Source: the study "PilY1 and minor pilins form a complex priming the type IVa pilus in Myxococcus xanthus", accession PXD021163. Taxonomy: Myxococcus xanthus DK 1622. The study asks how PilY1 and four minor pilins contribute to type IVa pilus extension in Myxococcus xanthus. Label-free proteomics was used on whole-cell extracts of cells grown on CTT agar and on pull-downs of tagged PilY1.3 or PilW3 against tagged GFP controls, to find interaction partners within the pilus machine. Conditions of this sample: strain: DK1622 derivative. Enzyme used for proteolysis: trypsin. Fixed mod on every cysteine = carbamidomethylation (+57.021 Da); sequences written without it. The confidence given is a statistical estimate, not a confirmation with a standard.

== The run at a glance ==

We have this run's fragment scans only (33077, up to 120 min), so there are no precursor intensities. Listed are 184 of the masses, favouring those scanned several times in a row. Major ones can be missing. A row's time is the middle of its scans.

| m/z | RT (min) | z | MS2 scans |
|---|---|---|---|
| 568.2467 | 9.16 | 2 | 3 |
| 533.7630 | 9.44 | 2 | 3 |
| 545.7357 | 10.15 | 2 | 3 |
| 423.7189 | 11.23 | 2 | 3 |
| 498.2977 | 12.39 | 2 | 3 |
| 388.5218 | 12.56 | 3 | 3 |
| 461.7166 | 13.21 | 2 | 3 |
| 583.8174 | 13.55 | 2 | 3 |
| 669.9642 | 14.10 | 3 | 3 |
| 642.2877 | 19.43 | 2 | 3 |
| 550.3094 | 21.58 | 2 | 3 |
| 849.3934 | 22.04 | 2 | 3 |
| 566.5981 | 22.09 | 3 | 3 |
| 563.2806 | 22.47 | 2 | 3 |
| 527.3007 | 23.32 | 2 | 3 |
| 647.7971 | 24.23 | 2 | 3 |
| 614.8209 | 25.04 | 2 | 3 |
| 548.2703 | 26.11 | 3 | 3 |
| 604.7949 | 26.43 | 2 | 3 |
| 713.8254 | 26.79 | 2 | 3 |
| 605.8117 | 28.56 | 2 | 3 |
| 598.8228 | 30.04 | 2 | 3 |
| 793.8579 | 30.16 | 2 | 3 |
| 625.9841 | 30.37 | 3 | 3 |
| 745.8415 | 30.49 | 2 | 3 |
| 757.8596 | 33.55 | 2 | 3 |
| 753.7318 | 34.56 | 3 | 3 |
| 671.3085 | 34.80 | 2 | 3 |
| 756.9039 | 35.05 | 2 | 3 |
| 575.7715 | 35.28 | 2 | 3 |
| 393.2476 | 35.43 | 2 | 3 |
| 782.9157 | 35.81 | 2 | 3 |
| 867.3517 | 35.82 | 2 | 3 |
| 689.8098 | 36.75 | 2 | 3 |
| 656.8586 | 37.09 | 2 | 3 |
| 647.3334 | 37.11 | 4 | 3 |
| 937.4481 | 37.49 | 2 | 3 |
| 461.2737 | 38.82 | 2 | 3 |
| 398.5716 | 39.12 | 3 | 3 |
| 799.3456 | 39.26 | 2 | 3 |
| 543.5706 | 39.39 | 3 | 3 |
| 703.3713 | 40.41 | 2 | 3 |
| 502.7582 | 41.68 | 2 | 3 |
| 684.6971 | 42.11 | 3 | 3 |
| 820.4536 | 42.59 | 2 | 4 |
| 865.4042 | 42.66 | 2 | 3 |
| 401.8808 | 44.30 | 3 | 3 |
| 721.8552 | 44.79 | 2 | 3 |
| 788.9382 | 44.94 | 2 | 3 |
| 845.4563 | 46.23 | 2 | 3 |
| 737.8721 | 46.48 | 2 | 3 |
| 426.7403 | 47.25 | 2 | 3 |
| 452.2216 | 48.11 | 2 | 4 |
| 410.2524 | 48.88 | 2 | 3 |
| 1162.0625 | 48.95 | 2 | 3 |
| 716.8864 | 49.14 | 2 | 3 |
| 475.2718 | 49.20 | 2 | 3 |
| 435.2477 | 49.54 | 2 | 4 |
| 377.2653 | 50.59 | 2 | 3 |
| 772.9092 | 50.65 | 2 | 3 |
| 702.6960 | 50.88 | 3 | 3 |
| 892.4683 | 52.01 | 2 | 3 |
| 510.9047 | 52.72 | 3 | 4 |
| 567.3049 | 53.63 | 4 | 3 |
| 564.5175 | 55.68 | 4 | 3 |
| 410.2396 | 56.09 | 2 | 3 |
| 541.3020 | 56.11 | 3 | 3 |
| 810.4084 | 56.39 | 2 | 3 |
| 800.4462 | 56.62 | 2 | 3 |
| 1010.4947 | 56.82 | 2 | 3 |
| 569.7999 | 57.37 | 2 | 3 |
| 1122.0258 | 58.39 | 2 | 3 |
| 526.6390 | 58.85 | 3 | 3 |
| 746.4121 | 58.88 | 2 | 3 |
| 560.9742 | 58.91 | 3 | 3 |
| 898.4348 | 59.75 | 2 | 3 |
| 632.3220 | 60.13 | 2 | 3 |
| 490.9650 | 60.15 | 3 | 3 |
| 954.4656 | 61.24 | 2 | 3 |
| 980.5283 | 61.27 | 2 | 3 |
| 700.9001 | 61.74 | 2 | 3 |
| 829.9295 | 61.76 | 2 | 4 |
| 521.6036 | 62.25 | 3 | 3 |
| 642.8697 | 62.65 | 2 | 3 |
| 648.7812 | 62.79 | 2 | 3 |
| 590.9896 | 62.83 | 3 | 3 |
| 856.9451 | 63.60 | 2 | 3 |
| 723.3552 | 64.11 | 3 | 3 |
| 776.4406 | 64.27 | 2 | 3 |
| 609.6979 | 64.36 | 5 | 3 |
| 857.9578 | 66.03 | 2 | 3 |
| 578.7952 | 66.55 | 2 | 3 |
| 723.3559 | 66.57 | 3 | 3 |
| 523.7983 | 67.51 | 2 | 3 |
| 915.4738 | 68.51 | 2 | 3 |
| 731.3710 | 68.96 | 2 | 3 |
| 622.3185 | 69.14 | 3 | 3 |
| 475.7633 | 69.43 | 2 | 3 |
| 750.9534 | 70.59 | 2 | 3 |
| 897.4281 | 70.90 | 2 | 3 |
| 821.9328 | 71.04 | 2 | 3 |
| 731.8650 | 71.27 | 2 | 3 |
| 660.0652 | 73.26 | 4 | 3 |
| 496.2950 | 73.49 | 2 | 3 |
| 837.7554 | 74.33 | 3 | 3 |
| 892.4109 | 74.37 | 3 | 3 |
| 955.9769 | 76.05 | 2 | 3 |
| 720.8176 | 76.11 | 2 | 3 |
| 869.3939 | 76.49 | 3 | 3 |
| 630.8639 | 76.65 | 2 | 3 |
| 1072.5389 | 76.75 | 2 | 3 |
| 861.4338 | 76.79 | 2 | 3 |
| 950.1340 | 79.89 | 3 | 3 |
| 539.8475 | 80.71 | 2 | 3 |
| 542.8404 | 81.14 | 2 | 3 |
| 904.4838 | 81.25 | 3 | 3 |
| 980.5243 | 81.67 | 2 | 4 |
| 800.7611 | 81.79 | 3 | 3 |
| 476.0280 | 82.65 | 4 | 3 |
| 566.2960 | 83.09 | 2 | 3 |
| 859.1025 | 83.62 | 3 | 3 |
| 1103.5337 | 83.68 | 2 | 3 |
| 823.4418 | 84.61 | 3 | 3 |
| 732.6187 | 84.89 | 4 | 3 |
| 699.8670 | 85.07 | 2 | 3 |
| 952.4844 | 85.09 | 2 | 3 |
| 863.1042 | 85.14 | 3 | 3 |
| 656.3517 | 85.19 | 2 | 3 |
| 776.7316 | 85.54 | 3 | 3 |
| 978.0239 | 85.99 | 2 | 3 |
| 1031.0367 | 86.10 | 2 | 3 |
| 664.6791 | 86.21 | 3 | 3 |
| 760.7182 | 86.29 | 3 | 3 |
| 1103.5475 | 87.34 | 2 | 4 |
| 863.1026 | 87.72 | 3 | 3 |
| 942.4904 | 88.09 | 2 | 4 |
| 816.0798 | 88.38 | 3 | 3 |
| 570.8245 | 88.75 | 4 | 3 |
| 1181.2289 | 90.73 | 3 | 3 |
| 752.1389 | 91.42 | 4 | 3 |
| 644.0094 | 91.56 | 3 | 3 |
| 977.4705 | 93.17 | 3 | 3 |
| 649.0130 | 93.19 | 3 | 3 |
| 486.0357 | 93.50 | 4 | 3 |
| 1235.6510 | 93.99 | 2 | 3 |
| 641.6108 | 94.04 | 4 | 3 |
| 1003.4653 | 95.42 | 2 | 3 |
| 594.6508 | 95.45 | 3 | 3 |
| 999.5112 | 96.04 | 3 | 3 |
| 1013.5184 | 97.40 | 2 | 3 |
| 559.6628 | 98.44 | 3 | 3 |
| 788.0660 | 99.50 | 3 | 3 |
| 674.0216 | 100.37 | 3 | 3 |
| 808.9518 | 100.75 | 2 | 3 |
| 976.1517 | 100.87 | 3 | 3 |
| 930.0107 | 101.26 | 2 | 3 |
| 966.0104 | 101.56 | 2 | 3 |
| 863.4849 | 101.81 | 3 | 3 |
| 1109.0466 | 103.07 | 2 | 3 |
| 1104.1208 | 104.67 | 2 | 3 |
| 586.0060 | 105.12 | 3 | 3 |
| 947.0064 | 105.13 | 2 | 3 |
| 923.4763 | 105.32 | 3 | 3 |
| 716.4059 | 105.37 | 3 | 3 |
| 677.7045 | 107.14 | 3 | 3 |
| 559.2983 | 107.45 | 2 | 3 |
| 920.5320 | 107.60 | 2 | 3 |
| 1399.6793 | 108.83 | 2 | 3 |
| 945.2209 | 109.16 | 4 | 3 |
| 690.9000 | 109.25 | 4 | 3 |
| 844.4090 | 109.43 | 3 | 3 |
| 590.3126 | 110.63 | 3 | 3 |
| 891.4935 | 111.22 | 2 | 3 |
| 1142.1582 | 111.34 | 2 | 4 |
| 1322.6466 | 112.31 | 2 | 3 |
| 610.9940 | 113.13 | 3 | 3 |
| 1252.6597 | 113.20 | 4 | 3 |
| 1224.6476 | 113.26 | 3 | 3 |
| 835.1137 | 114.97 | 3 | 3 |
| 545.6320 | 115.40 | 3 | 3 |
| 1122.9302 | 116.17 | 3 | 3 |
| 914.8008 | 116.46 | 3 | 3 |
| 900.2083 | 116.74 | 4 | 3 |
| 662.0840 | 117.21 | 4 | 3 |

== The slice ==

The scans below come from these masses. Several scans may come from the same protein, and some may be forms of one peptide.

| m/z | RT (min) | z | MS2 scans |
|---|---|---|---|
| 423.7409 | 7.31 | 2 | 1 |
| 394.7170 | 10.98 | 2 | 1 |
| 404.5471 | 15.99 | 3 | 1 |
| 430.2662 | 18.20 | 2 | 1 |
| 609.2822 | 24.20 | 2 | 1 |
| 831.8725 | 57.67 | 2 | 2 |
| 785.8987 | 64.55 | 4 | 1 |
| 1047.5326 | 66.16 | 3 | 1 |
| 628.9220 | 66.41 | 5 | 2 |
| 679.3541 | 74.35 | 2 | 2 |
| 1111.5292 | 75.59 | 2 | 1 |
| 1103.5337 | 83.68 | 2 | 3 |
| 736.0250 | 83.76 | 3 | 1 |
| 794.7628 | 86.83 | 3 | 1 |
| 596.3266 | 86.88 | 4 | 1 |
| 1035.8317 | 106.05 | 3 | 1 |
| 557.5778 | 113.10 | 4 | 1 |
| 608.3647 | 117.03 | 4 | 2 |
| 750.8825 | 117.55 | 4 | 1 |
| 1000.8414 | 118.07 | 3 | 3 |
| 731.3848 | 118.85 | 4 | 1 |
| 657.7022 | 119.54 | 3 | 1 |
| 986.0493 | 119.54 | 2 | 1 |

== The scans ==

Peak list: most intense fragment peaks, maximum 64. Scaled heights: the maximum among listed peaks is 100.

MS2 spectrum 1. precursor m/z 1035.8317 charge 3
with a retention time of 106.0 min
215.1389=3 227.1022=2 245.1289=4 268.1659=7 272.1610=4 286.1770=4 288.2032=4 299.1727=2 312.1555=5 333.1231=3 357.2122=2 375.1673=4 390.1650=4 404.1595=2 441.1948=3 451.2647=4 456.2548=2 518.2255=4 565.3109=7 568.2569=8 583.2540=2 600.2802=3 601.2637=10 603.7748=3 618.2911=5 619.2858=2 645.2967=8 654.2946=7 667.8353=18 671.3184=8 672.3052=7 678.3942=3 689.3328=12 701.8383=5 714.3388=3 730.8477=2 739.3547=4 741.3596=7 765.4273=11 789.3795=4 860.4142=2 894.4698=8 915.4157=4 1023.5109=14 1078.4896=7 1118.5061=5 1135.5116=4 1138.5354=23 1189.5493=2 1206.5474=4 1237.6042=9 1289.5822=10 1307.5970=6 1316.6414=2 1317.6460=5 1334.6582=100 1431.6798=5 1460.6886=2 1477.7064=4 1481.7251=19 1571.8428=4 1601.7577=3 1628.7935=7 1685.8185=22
Best candidate: ATIANM[Oxidation]APEYGATIGFFPVDEESLNYLR
Certainty: 0.99
Matched peaks: [(288.2032, "y2"), (451.2647, "y3"), (565.3109, "y4"), (678.3942, "y5"), (765.4273, "y6"), (894.4698, "y7"), (1023.5109, "y8"), (1138.5354, "y9"), (1237.6042, "y10"), (1334.6582, "y11"), (667.8353, "y11++"), (1481.7251, "y12"), (741.3596, "y12++"), (1628.7935, "y13"), (1685.8185, "y14"), (286.1770, "b3"), (357.2122, "b4"), (618.2911, "b6"), (689.3328, "b7"), (915.4157, "b9"), (1078.4896, "b10"), (1135.5116, "b11"), (1206.5474, "b12"), (1307.5970, "b13"), (1477.7064, "b15"), (1316.6414, "y11-H2O"), (1317.6460, "y11-NH3"), (268.1659, "b3-H2O"), (600.2802, "b6-H2O"), (601.2637, "b6-NH3"), (671.3184, "b7-H2O"), (672.3052, "b7-NH3"), (1289.5822, "b13-H2O"), (1460.6886, "b15-NH3"), (215.1389, "int. TI"), (227.1022, "int. PE"), (245.1289, "int. FP"), (272.1610, "int. TIG"), (299.1727, "int. IAN"), (312.1555, "int. PVD"), (333.1231, "int. ANM[Oxidation]"), (390.1650, "int. PEY"), (404.1595, "int. ANM[Oxidation]A"), (441.1948, "int. PVDE"), (518.2255, "int. PEYGA")]

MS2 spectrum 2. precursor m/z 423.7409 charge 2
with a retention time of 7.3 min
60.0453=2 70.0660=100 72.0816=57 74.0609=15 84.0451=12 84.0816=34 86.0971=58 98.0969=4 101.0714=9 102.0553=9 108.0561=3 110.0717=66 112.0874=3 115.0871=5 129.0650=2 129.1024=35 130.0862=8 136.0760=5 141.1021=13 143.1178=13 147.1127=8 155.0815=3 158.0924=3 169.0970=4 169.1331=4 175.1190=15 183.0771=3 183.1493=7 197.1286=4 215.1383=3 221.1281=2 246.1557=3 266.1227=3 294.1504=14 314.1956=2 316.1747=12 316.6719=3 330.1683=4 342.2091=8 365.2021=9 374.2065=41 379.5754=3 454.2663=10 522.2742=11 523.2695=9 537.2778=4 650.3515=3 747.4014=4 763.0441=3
Best candidate: VPLKDM[Oxidation]K
Certainty: 0.99
Matched peaks: [(147.1127, "y1"), (294.1504, "y2"), (537.2778, "y4"), (650.3515, "y5"), (747.4014, "y6"), (374.2065, "y6++"), (197.1286, "b2"), (129.1024, "y1-H2O"), (130.0862, "y1-NH3"), (316.6719, "y5-H2O++"), (342.2091, "y6-CH4SO++"), (365.2021, "y6-H2O++"), (169.1331, "a2"), (454.2663, "int. PLKD"), (70.0660, "immonium P"), (72.0816, "immonium V"), (84.0816, "immonium K-NH3"), (86.0971, "immonium L/I")]

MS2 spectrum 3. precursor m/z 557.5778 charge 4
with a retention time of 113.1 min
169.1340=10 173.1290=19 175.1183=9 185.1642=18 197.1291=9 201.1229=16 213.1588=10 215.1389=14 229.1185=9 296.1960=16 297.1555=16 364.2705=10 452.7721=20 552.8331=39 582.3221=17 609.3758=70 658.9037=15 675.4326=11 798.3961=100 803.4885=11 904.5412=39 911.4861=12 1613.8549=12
Best candidate: LPAGATATDLVLTVTQMLRKK
Certainty: 0.90
Matched peaks: [(675.4326, "y5"), (803.4885, "y6"), (904.5412, "y7"), (452.7721, "y7++"), (552.8331, "y9++"), (609.3758, "y10++"), (658.9037, "y11++"), (582.3221, "b7"), (798.3961, "b9"), (911.4861, "b10"), (173.1290, "int. TV-CO"), (185.1642, "int. LV-CO"), (197.1291, "int. LT-H2O"), (201.1229, "int. TV"), (213.1588, "int. LV"), (215.1389, "int. LT"), (229.1185, "int. DL"), (297.1555, "int. PAGA")]

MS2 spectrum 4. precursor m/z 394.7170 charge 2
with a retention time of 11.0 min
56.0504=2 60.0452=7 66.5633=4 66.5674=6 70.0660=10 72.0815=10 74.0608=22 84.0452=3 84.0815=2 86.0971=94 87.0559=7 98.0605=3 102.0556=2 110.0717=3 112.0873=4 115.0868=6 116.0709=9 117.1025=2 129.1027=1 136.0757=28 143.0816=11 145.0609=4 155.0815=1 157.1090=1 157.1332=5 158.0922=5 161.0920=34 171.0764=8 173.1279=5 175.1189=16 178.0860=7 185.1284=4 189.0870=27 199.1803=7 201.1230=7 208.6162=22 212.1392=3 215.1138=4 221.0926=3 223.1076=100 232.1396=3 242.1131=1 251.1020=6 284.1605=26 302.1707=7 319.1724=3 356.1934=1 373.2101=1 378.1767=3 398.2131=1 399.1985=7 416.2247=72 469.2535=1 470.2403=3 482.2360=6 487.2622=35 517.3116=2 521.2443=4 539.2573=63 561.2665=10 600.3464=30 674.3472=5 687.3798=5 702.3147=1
Best candidate: TSLAPGSR
Certainty: 0.98
Matched peaks: [(175.1189, "y1"), (319.1724, "y3"), (416.2247, "y4"), (208.6162, "y4++"), (487.2622, "y5"), (600.3464, "y6"), (687.3798, "y7"), (189.0870, "b2"), (302.1707, "b3"), (373.2101, "b4"), (157.1090, "y1-H2O"), (158.0922, "y1-NH3"), (398.2131, "y4-H2O"), (399.1985, "y4-NH3"), (469.2535, "y5-H2O"), (470.2403, "y5-NH3"), (171.0764, "b2-H2O"), (284.1605, "b3-H2O"), (74.0608, "a1"), (161.0920, "a2"), (145.0609, "int. GS"), (155.0815, "int. PG"), (157.1332, "int. LA-CO"), (173.1279, "int. SL-CO"), (185.1284, "int. LA"), (201.1230, "int. SL"), (242.1131, "int. PGS"), (60.0452, "immonium S"), (70.0660, "immonium P"), (86.0971, "immonium L/I"), (112.0873, "immonium R-NH3")]

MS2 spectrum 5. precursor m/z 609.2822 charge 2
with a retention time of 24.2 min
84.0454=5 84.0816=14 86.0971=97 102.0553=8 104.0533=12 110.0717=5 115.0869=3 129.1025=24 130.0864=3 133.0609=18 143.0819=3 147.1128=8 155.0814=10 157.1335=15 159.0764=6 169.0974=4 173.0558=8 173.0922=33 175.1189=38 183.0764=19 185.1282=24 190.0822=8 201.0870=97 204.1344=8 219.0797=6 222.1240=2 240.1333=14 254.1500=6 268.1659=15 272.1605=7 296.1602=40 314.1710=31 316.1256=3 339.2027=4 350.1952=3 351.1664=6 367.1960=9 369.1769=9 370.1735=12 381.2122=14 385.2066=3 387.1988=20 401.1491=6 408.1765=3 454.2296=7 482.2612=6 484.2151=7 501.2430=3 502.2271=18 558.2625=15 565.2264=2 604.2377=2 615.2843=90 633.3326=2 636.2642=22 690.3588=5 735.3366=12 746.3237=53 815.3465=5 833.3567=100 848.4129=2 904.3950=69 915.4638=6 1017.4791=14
Best candidate: EALASMGGNPDR
Certainty: 0.99
Matched peaks: [(175.1189, "y1"), (387.1988, "y3"), (501.2430, "y4"), (558.2625, "y5"), (615.2843, "y6"), (746.3237, "y7"), (833.3567, "y8"), (904.3950, "y9"), (1017.4791, "y10"), (201.0870, "b2"), (314.1710, "b3"), (385.2066, "b4"), (370.1735, "y3-NH3"), (484.2151, "y4-NH3"), (815.3465, "y8-H2O"), (408.1765, "y8-H2O++"), (183.0764, "b2-H2O"), (296.1602, "b3-H2O"), (367.1960, "b4-H2O"), (454.2296, "b5-H2O"), (102.0553, "a1"), (173.0922, "a2"), (157.1335, "int. AL-CO"), (159.0764, "int. AS"), (185.1282, "int. AL"), (219.0797, "int. SM"), (254.1500, "int. LAS-H2O"), (272.1605, "int. LAS"), (84.0454, "immonium E-H2O"), (86.0971, "immonium L/I"), (104.0533, "immonium M")]

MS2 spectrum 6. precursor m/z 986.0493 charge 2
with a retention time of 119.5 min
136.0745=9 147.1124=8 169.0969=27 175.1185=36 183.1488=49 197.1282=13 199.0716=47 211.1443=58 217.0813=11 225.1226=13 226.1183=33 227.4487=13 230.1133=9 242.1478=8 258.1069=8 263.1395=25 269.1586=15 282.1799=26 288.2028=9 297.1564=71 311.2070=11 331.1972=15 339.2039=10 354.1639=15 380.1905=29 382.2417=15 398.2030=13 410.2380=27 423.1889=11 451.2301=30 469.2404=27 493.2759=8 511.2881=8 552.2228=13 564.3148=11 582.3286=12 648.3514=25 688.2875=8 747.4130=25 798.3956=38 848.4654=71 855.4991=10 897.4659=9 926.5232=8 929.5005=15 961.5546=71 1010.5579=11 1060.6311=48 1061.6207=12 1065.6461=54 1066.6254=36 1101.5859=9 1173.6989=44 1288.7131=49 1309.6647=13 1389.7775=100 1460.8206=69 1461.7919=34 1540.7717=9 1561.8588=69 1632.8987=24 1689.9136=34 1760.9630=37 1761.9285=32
Against scan 3, the neutral mass is about 256.20 Da lighter. The peaks in common include scan 3's b7 and b9. Shifted by that mass: that scan's y7 to 648.3514 (y5 here).
Best candidate: LPAGATATDLVLTVTQMLR
Certainty: 0.99
Matched peaks: [(175.1185, "y1"), (288.2028, "y2"), (648.3514, "y5"), (747.4130, "y6"), (848.4654, "y7"), (961.5546, "y8"), (1060.6311, "y9"), (1173.6989, "y10"), (1288.7131, "y11"), (1389.7775, "y12"), (1460.8206, "y13"), (1561.8588, "y14"), (1632.8987, "y15"), (1689.9136, "y16"), (1760.9630, "y17"), (929.5005, "y18++"), (211.1443, "b2"), (282.1799, "b3"), (339.2039, "b4"), (410.2380, "b5"), (511.2881, "b6"), (582.3286, "b7"), (798.3956, "b9"), (1010.5579, "b11"), (493.2759, "b6-H2O"), (564.3148, "b7-H2O"), (183.1488, "a2"), (311.2070, "a4"), (382.2417, "a5"), (169.0969, "int. PA"), (199.0716, "int. TD-H2O"), (217.0813, "int. TD"), (226.1183, "int. PAG"), (230.1133, "int. TQ"), (297.1564, "int. PAGA"), (398.2030, "int. PAGAT"), (469.2404, "int. PAGATA")]

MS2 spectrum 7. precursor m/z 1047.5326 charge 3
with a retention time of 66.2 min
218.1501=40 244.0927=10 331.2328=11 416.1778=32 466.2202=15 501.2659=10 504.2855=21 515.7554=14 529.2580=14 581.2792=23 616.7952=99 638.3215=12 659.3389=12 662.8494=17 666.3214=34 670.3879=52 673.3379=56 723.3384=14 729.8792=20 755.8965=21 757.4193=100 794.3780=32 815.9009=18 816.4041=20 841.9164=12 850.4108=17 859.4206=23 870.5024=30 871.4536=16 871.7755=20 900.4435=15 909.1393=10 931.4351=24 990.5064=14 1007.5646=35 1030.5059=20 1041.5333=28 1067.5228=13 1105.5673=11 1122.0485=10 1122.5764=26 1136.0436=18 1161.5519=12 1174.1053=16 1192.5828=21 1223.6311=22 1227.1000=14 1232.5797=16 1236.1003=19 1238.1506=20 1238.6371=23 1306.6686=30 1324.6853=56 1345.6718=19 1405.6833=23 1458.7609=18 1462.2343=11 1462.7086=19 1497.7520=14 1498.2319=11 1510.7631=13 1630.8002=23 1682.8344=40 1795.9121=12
Best candidate: ATQDIHGAHVMALLGDSVTTDHISPAGNIAK
Certainty: 0.99
Matched peaks: [(218.1501, "y2"), (331.2328, "y3"), (670.3879, "y7"), (757.4193, "y8"), (870.5024, "y9"), (1007.5646, "y10"), (504.2855, "y10++"), (1122.5764, "y11"), (1223.6311, "y12"), (1324.6853, "y13"), (662.8494, "y13++"), (1510.7631, "y15"), (755.8965, "y15++"), (1682.8344, "y17"), (841.9164, "y17++"), (1795.9121, "y18"), (990.5064, "y20++"), (1105.5673, "y22++"), (1174.1053, "y23++"), (1238.1506, "y25++"), (1306.6686, "y26++"), (416.1778, "b4"), (529.2580, "b5"), (666.3214, "b6"), (723.3384, "b7"), (794.3780, "b8"), (931.4351, "b9"), (466.2202, "b9++"), (1030.5059, "b10"), (515.7554, "b10++"), (1161.5519, "b11"), (581.2792, "b11++"), (1232.5797, "b12"), (616.7952, "b12++"), (1345.6718, "b13"), (673.3379, "b13++"), (1458.7609, "b14"), (729.8792, "b14++"), (1630.8002, "b16"), (815.9009, "b16++"), (859.4206, "b17++"), (1067.5228, "b21++"), (1136.0436, "b22++"), (1192.5828, "b23++"), (1236.1003, "b24++"), (1405.6833, "b28++"), (1462.2343, "b29++"), (1497.7520, "b30++"), (850.4108, "b17-H2O++"), (900.4435, "b18-NH3++"), (1227.1000, "b24-H2O++"), (501.2659, "a5"), (638.3215, "a6"), (1041.5333, "parent-H2O+++"), (244.0927, "int. QD"), (816.4041, "b16++ 13C")]

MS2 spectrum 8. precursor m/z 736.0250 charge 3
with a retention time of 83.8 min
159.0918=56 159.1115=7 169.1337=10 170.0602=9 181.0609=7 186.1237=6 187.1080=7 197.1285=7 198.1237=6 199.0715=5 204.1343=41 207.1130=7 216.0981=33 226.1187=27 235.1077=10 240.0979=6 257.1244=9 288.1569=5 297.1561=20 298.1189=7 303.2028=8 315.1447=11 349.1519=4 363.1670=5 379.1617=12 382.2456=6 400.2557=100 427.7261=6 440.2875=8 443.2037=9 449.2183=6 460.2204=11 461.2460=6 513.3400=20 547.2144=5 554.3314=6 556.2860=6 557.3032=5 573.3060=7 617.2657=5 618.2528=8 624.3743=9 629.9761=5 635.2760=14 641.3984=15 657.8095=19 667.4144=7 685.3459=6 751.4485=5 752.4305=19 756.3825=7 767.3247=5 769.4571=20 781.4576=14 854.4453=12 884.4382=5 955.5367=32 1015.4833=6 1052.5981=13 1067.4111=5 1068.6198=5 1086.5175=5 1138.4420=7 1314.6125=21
Best candidate: SQYANAMEGDALWQQLPVGK
Certainty: 0.99
Matched peaks: [(204.1343, "y2"), (303.2028, "y3"), (400.2557, "y4"), (513.3400, "y5"), (641.3984, "y6"), (769.4571, "y7"), (955.5367, "y8"), (1068.6198, "y9"), (216.0981, "b2"), (379.1617, "b3"), (635.2760, "b6"), (1067.4111, "b10"), (1138.4420, "b11"), (186.1237, "y2-H2O"), (187.1080, "y2-NH3"), (382.2456, "y4-H2O"), (624.3743, "y6-NH3"), (752.4305, "y7-NH3"), (199.0715, "b2-NH3"), (547.2144, "b5-NH3"), (617.2657, "b6-H2O"), (618.2528, "b6-NH3"), (169.1337, "int. PV-CO"), (197.1285, "int. PV"), (207.1130, "int. YA-CO"), (235.1077, "int. YA"), (257.1244, "int. QQ"), (315.1447, "int. WQ"), (349.1519, "int. YAN"), (363.1670, "int. QYA"), (443.2037, "int. WQQ"), (556.2860, "int. LWQQ"), (159.0918, "immonium W")]
Apparently also in the isolation window: KPGASLINISAPQAYLPMAMQAHVCAAK (4+, m/z 735.38): y4 449.2183, b6 554.3314, b7 667.4144, y6 685.3459, y7 756.3825, b8 781.4576, y8 884.4382, y9 1015.4833, y10 1086.5175, y12 1314.6125

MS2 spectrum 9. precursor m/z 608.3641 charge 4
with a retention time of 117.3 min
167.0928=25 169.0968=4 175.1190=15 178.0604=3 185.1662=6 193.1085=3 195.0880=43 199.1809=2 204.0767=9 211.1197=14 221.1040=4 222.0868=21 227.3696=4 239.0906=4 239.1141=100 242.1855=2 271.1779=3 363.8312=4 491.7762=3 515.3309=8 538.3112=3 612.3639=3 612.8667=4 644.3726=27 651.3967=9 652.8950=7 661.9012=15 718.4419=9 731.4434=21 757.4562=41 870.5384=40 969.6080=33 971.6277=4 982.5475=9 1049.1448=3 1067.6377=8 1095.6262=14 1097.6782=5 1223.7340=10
Best candidate: THPAVNRLPFSLKVLLENLLR
Certainty: 0.90
Matched peaks: [(175.1190, "y1"), (515.3309, "y4"), (644.3726, "y5"), (757.4562, "y6"), (870.5384, "y7"), (969.6080, "y8"), (731.4434, "y19+++"), (239.1141, "b2"), (271.1779, "y2-NH3"), (221.1040, "b2-H2O"), (211.1197, "a2"), (169.0968, "int. PA"), (242.1855, "int. LK"), (538.3112, "int. PAVNR"), (651.3967, "int. PAVNRL")]

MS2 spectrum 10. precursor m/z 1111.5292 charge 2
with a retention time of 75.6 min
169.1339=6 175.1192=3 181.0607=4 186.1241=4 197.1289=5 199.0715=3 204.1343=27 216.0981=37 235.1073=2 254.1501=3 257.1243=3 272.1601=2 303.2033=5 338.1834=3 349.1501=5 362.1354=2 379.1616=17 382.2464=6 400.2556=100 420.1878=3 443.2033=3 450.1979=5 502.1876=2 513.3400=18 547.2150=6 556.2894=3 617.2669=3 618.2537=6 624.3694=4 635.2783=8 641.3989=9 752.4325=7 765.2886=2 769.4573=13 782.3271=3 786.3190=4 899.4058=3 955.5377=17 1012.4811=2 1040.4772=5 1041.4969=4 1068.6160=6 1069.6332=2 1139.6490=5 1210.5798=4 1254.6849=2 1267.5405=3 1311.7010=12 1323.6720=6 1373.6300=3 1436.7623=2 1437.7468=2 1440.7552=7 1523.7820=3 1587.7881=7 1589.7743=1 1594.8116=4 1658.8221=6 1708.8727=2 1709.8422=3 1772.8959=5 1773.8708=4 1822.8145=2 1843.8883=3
Compared with scan 8, the neutral mass is about 15.99 Da heavier. Recurring here: that scan's y2, y3, y4, y5, y6, y7, y8 and y9.
Best candidate: SQYANAM[Oxidation]EGDALWQQLPVGK
Certainty: 0.99
Matched peaks: [(204.1343, "y2"), (303.2033, "y3"), (400.2556, "y4"), (513.3400, "y5"), (641.3989, "y6"), (769.4573, "y7"), (955.5377, "y8"), (1068.6160, "y9"), (1139.6490, "y10"), (1254.6849, "y11"), (1311.7010, "y12"), (1440.7552, "y13"), (1587.7881, "y14"), (1658.8221, "y15"), (1843.8883, "y17"), (216.0981, "b2"), (379.1616, "b3"), (450.1979, "b4"), (635.2783, "b6"), (1822.8145, "b16"), (186.1241, "y2-H2O"), (382.2464, "y4-H2O"), (624.3694, "y6-NH3"), (752.4325, "y7-NH3"), (1523.7820, "y14-CH4SO"), (1708.8727, "y16-CH4SO"), (199.0715, "b2-NH3"), (362.1354, "b3-NH3"), (547.2150, "b5-NH3"), (617.2669, "b6-H2O"), (618.2537, "b6-NH3"), (765.2886, "b7-NH3"), (169.1339, "int. PV-CO"), (197.1289, "int. PV"), (235.1073, "int. YA"), (254.1501, "int. PVG"), (257.1243, "int. QQ"), (349.1501, "int. YAN"), (420.1878, "int. YANA"), (443.2033, "int. WQQ"), (556.2894, "int. LWQQ")]

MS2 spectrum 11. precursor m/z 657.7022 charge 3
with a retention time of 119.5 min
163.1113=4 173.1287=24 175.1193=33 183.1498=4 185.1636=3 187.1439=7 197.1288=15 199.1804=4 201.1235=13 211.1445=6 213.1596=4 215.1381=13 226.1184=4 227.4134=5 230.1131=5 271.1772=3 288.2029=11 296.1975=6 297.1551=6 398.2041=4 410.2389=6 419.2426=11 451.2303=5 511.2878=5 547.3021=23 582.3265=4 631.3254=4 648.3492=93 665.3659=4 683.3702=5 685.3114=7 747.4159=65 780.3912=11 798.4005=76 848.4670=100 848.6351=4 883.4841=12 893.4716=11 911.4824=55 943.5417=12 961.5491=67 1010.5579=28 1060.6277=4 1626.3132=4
Same neutral mass as scan 6, at another charge and at about the same time. Shared peaks include that scan's b11, y1, y2, y5, y6, y7, y8 and y9.
Best candidate: LPAGATATDLVLTVTQMLR
Certainty: 0.99
Matched peaks: [(175.1193, "y1"), (288.2029, "y2"), (419.2426, "y3"), (547.3021, "y4"), (648.3492, "y5"), (747.4159, "y6"), (848.4670, "y7"), (961.5491, "y8"), (1060.6277, "y9"), (211.1445, "b2"), (410.2389, "b5"), (511.2878, "b6"), (582.3265, "b7"), (683.3702, "b8"), (798.4005, "b9"), (911.4824, "b10"), (1010.5579, "b11"), (271.1772, "y2-NH3"), (631.3254, "y5-NH3"), (943.5417, "y8-H2O"), (665.3659, "b8-H2O"), (780.3912, "b9-H2O"), (893.4716, "b10-H2O"), (183.1498, "a2"), (883.4841, "a10"), (173.1287, "int. TV-CO"), (185.1636, "int. LV-CO"), (187.1439, "int. LT-CO"), (197.1288, "int. LT-H2O"), (201.1235, "int. TV"), (213.1596, "int. LV"), (215.1381, "int. LT"), (226.1184, "int. PAG"), (230.1131, "int. TQ"), (297.1551, "int. PAGA"), (398.2041, "int. PAGAT")]

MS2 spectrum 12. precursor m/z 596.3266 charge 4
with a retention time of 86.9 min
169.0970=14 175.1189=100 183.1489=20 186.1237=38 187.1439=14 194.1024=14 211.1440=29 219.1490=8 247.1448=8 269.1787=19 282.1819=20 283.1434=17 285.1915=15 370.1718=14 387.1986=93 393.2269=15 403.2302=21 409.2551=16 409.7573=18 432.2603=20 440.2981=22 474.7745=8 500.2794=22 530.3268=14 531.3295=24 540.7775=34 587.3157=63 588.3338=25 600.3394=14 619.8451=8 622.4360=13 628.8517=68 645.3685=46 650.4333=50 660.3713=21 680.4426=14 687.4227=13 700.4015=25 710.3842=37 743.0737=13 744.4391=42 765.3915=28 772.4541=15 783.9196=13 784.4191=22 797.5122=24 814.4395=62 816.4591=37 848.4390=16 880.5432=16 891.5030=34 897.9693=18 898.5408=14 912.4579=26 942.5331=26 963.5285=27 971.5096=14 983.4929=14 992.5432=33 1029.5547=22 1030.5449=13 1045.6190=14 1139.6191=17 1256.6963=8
Best candidate: GVVGKFVEFYGSGLKNLSLPDR
Certainty: 0.99
Matched peaks: [(175.1189, "y1"), (387.1986, "y3"), (194.1024, "y3++"), (500.2794, "y4"), (587.3157, "y5"), (700.4015, "y6"), (814.4395, "y7"), (942.5331, "y8"), (600.3394, "y11++"), (1256.6963, "y12"), (628.8517, "y12++"), (710.3842, "y13++"), (783.9196, "y14++"), (848.4390, "y15++"), (897.9693, "y16++"), (971.5096, "y17++"), (687.4227, "b7"), (816.4591, "b8"), (963.5285, "b9"), (370.1718, "y3-NH3"), (619.8451, "y12-H2O++"), (183.1489, "int. LP-CO"), (186.1237, "int. GK"), (211.1440, "int. LP"), (219.1490, "int. FV-CO"), (247.1448, "int. FV"), (285.1915, "int. VGK"), (432.2603, "int. VGKF"), (784.4191, "y14++ 13C")]

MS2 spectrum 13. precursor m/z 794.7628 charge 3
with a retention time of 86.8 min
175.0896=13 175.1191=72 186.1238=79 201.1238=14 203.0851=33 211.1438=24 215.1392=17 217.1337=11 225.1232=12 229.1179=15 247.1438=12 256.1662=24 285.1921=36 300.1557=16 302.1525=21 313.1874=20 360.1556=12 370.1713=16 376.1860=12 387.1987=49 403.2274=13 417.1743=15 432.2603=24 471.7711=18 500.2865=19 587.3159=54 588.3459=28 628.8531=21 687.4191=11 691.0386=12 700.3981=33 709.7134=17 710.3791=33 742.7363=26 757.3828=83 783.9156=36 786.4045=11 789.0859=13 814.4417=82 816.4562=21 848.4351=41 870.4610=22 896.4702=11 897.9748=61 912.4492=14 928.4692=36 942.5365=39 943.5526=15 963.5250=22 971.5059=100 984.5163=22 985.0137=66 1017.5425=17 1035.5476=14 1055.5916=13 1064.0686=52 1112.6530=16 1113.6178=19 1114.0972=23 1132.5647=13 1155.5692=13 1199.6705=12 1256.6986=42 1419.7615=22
Same neutral mass as scan 12, at another charge and at about the same time. Recurring here: scan 12's y8, y12, y12++, y13++, y14++, y15++, y16++ and y17++.
Best candidate: GVVGKFVEFYGSGLKNLSLPDR
Certainty: 0.99
Matched peaks: [(175.1191, "y1"), (387.1987, "y3"), (500.2865, "y4"), (587.3159, "y5"), (700.3981, "y6"), (814.4417, "y7"), (942.5365, "y8"), (471.7711, "y8++"), (1112.6530, "y10"), (1199.6705, "y11"), (1256.6986, "y12"), (628.8531, "y12++"), (1419.7615, "y13"), (710.3791, "y13++"), (783.9156, "y14++"), (848.4351, "y15++"), (897.9748, "y16++"), (971.5059, "y17++"), (1035.5476, "y18++"), (1064.0686, "y19++"), (709.7134, "y19+++"), (742.7363, "y20+++"), (256.1662, "b3"), (313.1874, "b4"), (588.3459, "b6"), (687.4191, "b7"), (816.4562, "b8"), (963.5250, "b9"), (370.1713, "y3-NH3"), (285.1921, "a4"), (789.0859, "parent-NH3+++"), (186.1238, "int. GK"), (201.1238, "int. LS"), (211.1438, "int. LP"), (229.1179, "int. VE"), (247.1438, "int. FV"), (376.1860, "int. FVE"), (432.2603, "int. VGKF")]

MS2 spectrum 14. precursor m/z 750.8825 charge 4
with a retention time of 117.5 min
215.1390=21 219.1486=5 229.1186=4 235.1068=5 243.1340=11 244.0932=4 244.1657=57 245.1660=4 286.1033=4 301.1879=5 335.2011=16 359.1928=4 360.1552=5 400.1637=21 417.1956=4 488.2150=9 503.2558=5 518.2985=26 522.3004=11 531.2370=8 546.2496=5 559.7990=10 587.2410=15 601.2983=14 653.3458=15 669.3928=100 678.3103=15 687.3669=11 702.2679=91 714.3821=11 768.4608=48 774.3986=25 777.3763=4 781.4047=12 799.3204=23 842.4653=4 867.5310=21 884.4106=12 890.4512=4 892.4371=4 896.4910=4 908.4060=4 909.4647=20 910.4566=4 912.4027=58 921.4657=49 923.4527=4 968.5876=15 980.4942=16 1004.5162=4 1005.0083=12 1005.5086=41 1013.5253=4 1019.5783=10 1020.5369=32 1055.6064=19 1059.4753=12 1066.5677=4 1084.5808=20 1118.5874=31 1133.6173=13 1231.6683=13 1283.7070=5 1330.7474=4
Best candidate: RDDAEDPIFSDTLELDLSTVVPSLAGPK
Certainty: 0.45
Not ruled out: RDDAEDPLFSDTLELDLSTVVPSLAGPK, 0.45
Mass alone cannot separate the I and L versions.
Matched peaks for the leading candidate: [(244.1657, "y2"), (301.1879, "y3"), (669.3928, "y7"), (335.2011, "y7++"), (768.4608, "y8"), (867.5310, "y9"), (968.5876, "y10"), (1055.6064, "y11"), (1283.7070, "y13"), (587.2410, "b5"), (702.2679, "b6"), (799.3204, "b7"), (400.1637, "b7++"), (912.4027, "b8"), (1059.4753, "b9"), (908.4060, "b16-NH3++"), (884.4106, "a8"), (215.1390, "int. TL"), (229.1186, "int. LD"), (235.1068, "int. FS"), (243.1340, "int. LE"), (417.1956, "int. SDTL")]
Apparently also in the isolation window: KFEIPFDQLLVFSTNLDPK (3+, m/z 751.07): y3 359.1928, b4 518.2985, y6 687.3669, y7 774.3986, y8 921.4657, b8 1005.5086, y9 1020.5369, b9 1118.5874, y10 1133.6173, b10 1231.6683, b11 1330.7474

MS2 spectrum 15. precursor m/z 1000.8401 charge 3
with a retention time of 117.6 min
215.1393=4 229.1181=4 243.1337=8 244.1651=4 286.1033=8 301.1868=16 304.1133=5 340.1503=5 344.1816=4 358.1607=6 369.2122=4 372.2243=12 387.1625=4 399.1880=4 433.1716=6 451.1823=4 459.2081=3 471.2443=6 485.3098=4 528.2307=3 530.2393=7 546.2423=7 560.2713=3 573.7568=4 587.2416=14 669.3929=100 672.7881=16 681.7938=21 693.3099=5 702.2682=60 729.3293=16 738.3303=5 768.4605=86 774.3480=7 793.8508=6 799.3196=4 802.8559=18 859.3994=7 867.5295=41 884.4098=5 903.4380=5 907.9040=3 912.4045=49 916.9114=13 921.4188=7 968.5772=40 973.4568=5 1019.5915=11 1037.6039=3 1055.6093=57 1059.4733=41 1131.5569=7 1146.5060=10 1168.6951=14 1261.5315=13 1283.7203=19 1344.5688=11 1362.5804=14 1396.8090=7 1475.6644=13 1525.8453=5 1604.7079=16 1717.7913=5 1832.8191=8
Best candidate: RDDAEDPIFSDTLELDLSTVVPSLAGPK
Certainty: 0.50
Not ruled out: RDDAEDPLFSDTLELDLSTVVPSLAGPK, 0.50
Mass alone cannot separate the I and L versions.
Matched peaks for the leading candidate: [(244.1651, "y2"), (301.1868, "y3"), (372.2243, "y4"), (485.3098, "y5"), (669.3929, "y7"), (768.4605, "y8"), (867.5295, "y9"), (968.5772, "y10"), (1055.6093, "y11"), (1168.6951, "y12"), (1283.7203, "y13"), (1396.8090, "y14"), (1525.8453, "y15"), (387.1625, "b3"), (587.2416, "b5"), (702.2682, "b6"), (799.3196, "b7"), (912.4045, "b8"), (1059.4733, "b9"), (530.2393, "b9++"), (1146.5060, "b10"), (573.7568, "b10++"), (1261.5315, "b11"), (1362.5804, "b12"), (681.7938, "b12++"), (1475.6644, "b13"), (738.3303, "b13++"), (1604.7079, "b14"), (802.8559, "b14++"), (1717.7913, "b15"), (859.3994, "b15++"), (1832.8191, "b16"), (916.9114, "b16++"), (973.4568, "b17++"), (1037.6039, "y11-H2O"), (1344.5688, "b12-H2O"), (672.7881, "b12-H2O++"), (729.3293, "b13-H2O++"), (793.8508, "b14-H2O++"), (907.9040, "b16-H2O++"), (884.4098, "a8"), (215.1393, "int. TL"), (229.1181, "int. LD"), (243.1337, "int. LE"), (286.1033, "int. SDT-H2O"), (304.1133, "int. SDT"), (340.1503, "int. ELD-H2O"), (344.1816, "int. TLE"), (358.1607, "int. ELD"), (369.2122, "int. PSLA"), (451.1823, "int. FSDT"), (459.2081, "int. DTLE"), (471.2443, "int. LELD"), (560.2713, "int. PIFSD")]

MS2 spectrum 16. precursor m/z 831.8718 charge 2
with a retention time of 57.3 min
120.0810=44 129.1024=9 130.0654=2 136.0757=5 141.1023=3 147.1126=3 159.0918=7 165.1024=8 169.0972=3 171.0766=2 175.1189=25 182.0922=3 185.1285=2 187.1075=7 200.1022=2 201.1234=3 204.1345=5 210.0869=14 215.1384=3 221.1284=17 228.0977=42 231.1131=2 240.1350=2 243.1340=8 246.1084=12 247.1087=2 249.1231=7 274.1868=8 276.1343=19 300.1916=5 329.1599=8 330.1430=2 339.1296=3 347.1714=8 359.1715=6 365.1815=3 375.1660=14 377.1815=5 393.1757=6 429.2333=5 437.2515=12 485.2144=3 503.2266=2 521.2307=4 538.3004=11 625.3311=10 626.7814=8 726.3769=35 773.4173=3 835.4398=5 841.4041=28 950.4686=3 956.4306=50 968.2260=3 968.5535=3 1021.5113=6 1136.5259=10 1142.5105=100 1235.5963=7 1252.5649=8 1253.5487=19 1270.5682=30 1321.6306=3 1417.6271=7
Best candidate: GSTFQWDDTSTYVR
Certainty: 0.99
Matched peaks: [(175.1189, "y1"), (274.1868, "y2"), (437.2515, "y3"), (538.3004, "y4"), (625.3311, "y5"), (726.3769, "y6"), (841.4041, "y7"), (956.4306, "y8"), (1142.5105, "y9"), (1270.5682, "y10"), (1417.6271, "y11"), (246.1084, "b3"), (393.1757, "b4"), (521.2307, "b5"), (1252.5649, "y10-H2O"), (1253.5487, "y10-NH3"), (626.7814, "y10-H2O++"), (228.0977, "b3-H2O"), (375.1660, "b4-H2O"), (503.2266, "b5-H2O"), (365.1815, "a4"), (221.1284, "int. TF-CO"), (231.1131, "int. TF-H2O"), (249.1231, "int. TF"), (276.1343, "int. FQ"), (359.1715, "int. TFQ-H2O"), (377.1815, "int. TFQ"), (120.0810, "immonium F"), (136.0757, "immonium Y"), (159.0918, "immonium W")]

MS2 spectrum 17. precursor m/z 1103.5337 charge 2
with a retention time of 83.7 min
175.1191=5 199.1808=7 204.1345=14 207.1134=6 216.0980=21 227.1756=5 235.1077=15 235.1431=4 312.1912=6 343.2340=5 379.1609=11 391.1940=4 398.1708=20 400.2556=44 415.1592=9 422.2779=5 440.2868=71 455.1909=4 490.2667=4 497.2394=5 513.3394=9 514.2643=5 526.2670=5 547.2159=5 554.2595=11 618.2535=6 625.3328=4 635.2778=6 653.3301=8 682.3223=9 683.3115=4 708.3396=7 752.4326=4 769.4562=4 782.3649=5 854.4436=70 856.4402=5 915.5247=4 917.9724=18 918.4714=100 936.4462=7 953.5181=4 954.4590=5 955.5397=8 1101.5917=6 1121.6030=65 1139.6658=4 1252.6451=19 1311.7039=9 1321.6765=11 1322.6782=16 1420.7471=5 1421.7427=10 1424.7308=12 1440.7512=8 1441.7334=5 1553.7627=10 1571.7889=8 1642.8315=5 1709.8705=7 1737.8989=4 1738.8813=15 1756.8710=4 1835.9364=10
Same neutral mass as scan 8, in a different charge state and at about the same time. Recurring here: scan 8's b2, b3, b6, y2, y4, y5, y7 and y8.
Best candidate: SQYANAMEGDALWQQLPVGK
Certainty: 0.99
Matched peaks: [(204.1345, "y2"), (400.2556, "y4"), (513.3394, "y5"), (769.4562, "y7"), (955.5397, "y8"), (1139.6658, "y10"), (1311.7039, "y12"), (1440.7512, "y13"), (1571.7889, "y14"), (1642.8315, "y15"), (1756.8710, "y16"), (216.0980, "b2"), (379.1609, "b3"), (635.2778, "b6"), (752.4326, "y7-NH3"), (547.2159, "b5-NH3"), (618.2535, "b6-NH3")]

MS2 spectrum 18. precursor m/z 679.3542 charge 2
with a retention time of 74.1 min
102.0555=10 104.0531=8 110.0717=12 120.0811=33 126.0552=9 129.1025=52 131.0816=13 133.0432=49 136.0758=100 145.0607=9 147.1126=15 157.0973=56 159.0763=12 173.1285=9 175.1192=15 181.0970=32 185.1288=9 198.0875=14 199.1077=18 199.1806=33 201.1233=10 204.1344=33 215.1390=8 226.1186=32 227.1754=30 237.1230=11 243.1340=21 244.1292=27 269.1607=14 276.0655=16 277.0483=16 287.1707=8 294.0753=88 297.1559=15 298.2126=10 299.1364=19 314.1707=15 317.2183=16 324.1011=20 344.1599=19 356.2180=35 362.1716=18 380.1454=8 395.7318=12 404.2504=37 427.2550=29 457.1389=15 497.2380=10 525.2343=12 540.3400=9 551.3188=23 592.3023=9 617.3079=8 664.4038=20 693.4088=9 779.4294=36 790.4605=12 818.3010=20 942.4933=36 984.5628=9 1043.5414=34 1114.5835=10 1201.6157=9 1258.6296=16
Best candidate: VGSATYDLFSLGK
Certainty: 0.99
Matched peaks: [(147.1126, "y1"), (204.1344, "y2"), (317.2183, "y3"), (404.2504, "y4"), (551.3188, "y5"), (664.4038, "y6"), (779.4294, "y7"), (942.4933, "y8"), (1043.5414, "y9"), (1114.5835, "y10"), (1201.6157, "y11"), (1258.6296, "y12"), (157.0973, "b2"), (244.1292, "b3"), (592.3023, "y11-H2O++"), (226.1186, "b3-H2O"), (297.1559, "b4-H2O"), (129.1025, "a2"), (131.0816, "int. SA-CO"), (145.0607, "int. GS"), (159.0763, "int. SA"), (173.1285, "int. SL-CO"), (201.1233, "int. SL"), (380.1454, "int. TYD"), (120.0811, "immonium F"), (136.0758, "immonium Y")]

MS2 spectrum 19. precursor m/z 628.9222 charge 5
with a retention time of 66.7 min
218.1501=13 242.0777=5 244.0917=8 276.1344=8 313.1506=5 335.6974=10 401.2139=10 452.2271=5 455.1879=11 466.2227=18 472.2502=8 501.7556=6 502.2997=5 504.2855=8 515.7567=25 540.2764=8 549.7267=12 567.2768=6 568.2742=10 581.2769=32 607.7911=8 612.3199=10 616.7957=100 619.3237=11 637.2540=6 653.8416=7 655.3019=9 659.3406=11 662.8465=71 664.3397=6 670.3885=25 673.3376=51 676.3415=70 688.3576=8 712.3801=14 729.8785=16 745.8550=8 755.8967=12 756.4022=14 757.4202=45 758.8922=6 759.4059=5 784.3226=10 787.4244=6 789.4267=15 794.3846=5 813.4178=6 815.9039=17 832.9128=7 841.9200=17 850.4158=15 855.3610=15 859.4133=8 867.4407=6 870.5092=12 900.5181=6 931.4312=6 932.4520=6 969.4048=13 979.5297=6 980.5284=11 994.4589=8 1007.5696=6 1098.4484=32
Same neutral mass as scan 7, at another charge. Recurring here: that scan's y7, y8, y9, y10, y10++, y13++, y15++ and y17++.
Best candidate: ATQDIHGAHVMALLGDSVTTDHISPAGNIAK
Certainty: 0.99
Matched peaks: [(218.1501, "y2"), (502.2997, "y5"), (670.3885, "y7"), (335.6974, "y7++"), (757.4202, "y8"), (870.5092, "y9"), (1007.5696, "y10"), (504.2855, "y10++"), (612.3199, "y12++"), (662.8465, "y13++"), (712.3801, "y14++"), (755.8967, "y15++"), (813.4178, "y16++"), (841.9200, "y17++"), (794.3846, "b8"), (931.4312, "b9"), (466.2227, "b9++"), (515.7567, "b10++"), (581.2769, "b11++"), (616.7957, "b12++"), (673.3376, "b13++"), (729.8785, "b14++"), (815.9039, "b16++"), (859.4133, "b17++"), (653.8416, "y13-H2O++"), (832.9128, "y17-H2O++"), (607.7911, "b12-H2O++"), (850.4158, "b17-H2O++"), (244.0917, "int. QD"), (313.1506, "int. SPAG"), (455.1879, "int. TTDH"), (756.4022, "y15++ 13C")]

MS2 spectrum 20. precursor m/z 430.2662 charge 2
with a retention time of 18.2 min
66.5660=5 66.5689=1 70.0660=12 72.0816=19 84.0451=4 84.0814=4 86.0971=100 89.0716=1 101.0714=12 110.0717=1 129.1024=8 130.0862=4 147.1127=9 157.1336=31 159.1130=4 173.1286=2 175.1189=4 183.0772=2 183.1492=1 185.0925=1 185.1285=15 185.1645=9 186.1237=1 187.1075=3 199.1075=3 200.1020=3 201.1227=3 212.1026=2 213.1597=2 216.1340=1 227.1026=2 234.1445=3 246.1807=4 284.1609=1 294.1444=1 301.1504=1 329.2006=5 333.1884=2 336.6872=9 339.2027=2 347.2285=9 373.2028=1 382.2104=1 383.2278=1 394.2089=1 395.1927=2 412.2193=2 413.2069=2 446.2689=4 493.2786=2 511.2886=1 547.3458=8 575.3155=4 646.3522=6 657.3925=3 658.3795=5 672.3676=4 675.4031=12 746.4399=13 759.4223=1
Best candidate: LAQTVTVK
Certainty: 0.99
Matched peaks: [(147.1127, "y1"), (246.1807, "y2"), (347.2285, "y3"), (547.3458, "y5"), (675.4031, "y6"), (746.4399, "y7"), (185.1285, "b2"), (129.1024, "y1-H2O"), (130.0862, "y1-NH3"), (657.3925, "y6-H2O"), (658.3795, "y6-NH3"), (329.2006, "y6-H2O++"), (157.1336, "a2"), (173.1286, "int. TV-CO"), (200.1020, "int. AQ"), (201.1227, "int. TV"), (301.1504, "int. AQT"), (72.0816, "immonium V"), (84.0451, "immonium Q-NH3"), (84.0814, "immonium K-NH3"), (86.0971, "immonium L/I"), (101.0714, "immonium Q")]

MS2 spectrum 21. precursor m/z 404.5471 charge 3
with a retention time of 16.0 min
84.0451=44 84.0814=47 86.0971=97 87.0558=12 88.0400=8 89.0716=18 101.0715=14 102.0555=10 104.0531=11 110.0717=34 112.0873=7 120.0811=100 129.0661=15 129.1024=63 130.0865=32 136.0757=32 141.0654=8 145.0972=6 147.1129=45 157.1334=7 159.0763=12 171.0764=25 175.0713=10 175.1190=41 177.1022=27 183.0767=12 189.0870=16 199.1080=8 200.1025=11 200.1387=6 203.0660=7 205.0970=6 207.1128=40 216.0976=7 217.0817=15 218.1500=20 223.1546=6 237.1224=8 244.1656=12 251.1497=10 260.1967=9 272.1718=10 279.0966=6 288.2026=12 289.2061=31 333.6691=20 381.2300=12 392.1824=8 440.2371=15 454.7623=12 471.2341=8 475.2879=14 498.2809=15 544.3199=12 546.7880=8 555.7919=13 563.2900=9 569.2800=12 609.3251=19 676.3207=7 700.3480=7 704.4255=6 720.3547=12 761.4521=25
Best candidate: TDSFGTKSQLK
Certainty: 0.99
Matched peaks: [(147.1129, "y1"), (260.1967, "y2"), (475.2879, "y4"), (704.4255, "y6"), (761.4521, "y7"), (381.2300, "y7++"), (454.7623, "y8++"), (498.2809, "y9++"), (555.7919, "y10++"), (217.0817, "b2"), (129.1024, "y1-H2O"), (130.0865, "y1-NH3"), (546.7880, "y10-H2O++"), (189.0870, "a2"), (84.0451, "immonium Q-NH3"), (84.0814, "immonium K-NH3"), (86.0971, "immonium L/I"), (88.0400, "immonium D"), (101.0715, "immonium Q"), (120.0811, "immonium F")]

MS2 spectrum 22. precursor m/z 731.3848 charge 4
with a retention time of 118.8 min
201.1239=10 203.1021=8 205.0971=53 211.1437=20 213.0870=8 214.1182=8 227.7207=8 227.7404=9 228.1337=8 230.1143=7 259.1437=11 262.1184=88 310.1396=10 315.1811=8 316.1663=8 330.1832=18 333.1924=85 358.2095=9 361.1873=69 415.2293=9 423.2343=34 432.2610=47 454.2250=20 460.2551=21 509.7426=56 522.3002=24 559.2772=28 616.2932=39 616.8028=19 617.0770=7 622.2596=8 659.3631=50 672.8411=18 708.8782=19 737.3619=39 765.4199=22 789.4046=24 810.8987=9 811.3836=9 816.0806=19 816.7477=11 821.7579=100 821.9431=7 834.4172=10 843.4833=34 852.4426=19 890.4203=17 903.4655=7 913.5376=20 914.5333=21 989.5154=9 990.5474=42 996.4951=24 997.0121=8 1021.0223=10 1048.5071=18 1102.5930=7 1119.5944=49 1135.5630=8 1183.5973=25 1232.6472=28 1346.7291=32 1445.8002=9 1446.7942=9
Best candidate: GFGVVPPDIGICHQVNLEFLAHVTFR
Certainty: 0.99
Matched peaks: [(423.2343, "y3"), (522.3002, "y4"), (659.3631, "y5"), (330.1832, "y5++"), (843.4833, "y7"), (990.5474, "y8"), (1119.5944, "y9"), (1346.7291, "y11"), (1445.8002, "y12"), (1021.0223, "y17++"), (1183.5973, "y20++"), (789.4046, "y20+++"), (821.7579, "y21+++"), (205.0971, "b2"), (262.1184, "b3"), (361.1873, "b4"), (460.2551, "b5"), (333.1924, "a4"), (432.2610, "a5"), (201.1239, "int. VT"), (213.0870, "int. PD"), (214.1182, "int. VN"), (228.1337, "int. QV"), (310.1396, "int. PPD"), (1446.7942, "y12 13C")]

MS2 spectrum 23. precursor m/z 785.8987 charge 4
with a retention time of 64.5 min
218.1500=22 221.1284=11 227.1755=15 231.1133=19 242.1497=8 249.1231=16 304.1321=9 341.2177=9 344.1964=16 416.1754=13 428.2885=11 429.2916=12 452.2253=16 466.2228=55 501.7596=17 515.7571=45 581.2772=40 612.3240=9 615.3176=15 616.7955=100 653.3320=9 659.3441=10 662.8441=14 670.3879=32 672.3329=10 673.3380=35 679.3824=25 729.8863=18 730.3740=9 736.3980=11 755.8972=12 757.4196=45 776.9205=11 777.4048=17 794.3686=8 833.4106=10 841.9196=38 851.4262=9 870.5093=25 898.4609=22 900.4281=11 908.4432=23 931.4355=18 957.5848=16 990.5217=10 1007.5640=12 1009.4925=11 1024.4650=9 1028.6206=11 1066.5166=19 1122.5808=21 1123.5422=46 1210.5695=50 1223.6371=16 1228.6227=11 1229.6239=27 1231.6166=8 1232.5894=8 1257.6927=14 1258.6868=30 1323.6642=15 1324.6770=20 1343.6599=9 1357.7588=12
Same neutral mass as scan 19, in a different charge state, but 2 min earlier. Recurring here: that scan's y7, y8, y9, y10, y12++, y13++, y15++ and y17++.
Best candidate: ATQDIHGAHVMALLGDSVTTDHISPAGNIAK
Certainty: 0.99
Matched peaks: [(218.1500, "y2"), (670.3879, "y7"), (757.4196, "y8"), (870.5093, "y9"), (1007.5640, "y10"), (1122.5808, "y11"), (1223.6371, "y12"), (612.3240, "y12++"), (1324.6770, "y13"), (662.8441, "y13++"), (755.8972, "y15++"), (841.9196, "y17++"), (898.4609, "y18++"), (990.5217, "y20++"), (416.1754, "b4"), (931.4355, "b9"), (466.2228, "b9++"), (515.7571, "b10++"), (581.2772, "b11++"), (1232.5894, "b12"), (616.7955, "b12++"), (673.3380, "b13++"), (729.8863, "b14++"), (833.4106, "y17-NH3++"), (1229.6239, "y25-NH3++"), (227.1755, "int. LL")]

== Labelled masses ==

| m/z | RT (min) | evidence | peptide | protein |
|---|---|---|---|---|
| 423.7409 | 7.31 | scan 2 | VPLKDM[Oxidation]K | acnA |
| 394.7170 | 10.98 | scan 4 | TSLAPGSR | acnA |
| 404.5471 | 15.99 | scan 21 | TDSFGTKSQLK | acnA |
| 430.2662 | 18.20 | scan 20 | LAQTVTVK | acnA |
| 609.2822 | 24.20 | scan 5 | EALASMGGNPDR | acnA |
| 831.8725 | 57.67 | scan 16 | GSTFQWDDTSTYVR | acnA |
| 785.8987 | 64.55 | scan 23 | ATQDIHGAHVMALLGDSVTTDHISPAGNIAK | acnA |
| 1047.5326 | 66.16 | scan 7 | ATQDIHGAHVMALLGDSVTTDHISPAGNIAK | acnA |
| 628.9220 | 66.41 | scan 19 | ATQDIHGAHVMALLGDSVTTDHISPAGNIAK | acnA |
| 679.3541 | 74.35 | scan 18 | VGSATYDLFSLGK | acnA |
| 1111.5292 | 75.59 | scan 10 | SQYANAM[Oxidation]EGDALWQQLPVGK | acnA |
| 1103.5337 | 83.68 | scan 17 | SQYANAMEGDALWQQLPVGK | acnA |
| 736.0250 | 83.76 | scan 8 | SQYANAMEGDALWQQLPVGK | acnA |
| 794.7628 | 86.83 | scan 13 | GVVGKFVEFYGSGLKNLSLPDR | acnA |
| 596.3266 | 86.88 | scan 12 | GVVGKFVEFYGSGLKNLSLPDR | acnA |
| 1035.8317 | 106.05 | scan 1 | ATIANM[Oxidation]APEYGATIGFFPVDEESLNYLR | acnA |
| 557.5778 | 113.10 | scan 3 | LPAGATATDLVLTVTQMLRKK | acnA |
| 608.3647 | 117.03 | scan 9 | THPAVNRLPFSLKVLLENLLR | acnA |
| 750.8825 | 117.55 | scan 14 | RDDAEDPIFSDTLELDLSTVVPSLAGPK (I or L uncertain) | acnA |
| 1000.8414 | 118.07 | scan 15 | RDDAEDPIFSDTLELDLSTVVPSLAGPK (I or L uncertain) | acnA |
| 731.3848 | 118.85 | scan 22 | GFGVVPPDIGICHQVNLEFLAHVTFR | acnA |
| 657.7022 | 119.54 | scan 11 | LPAGATATDLVLTVTQMLR | acnA |
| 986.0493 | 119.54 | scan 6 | LPAGATATDLVLTVTQMLR | acnA |

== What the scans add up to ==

- Scans 1, 2, 3, 4, 5, 6, 7, 8, 9, 10, 11, 12, 13, 14, 15, 16, 17, 18, 19, 20, 21, 22 and 23: 16 peptides of Aconitate hydratase (acnA, Q1DCK3). These scans cover residues 2-25, 29-49, 103-114, 167-192, 252-322, 346-373, 379-385, 423-430, 483-490, 625-658 and 672-702 of its 909 residues.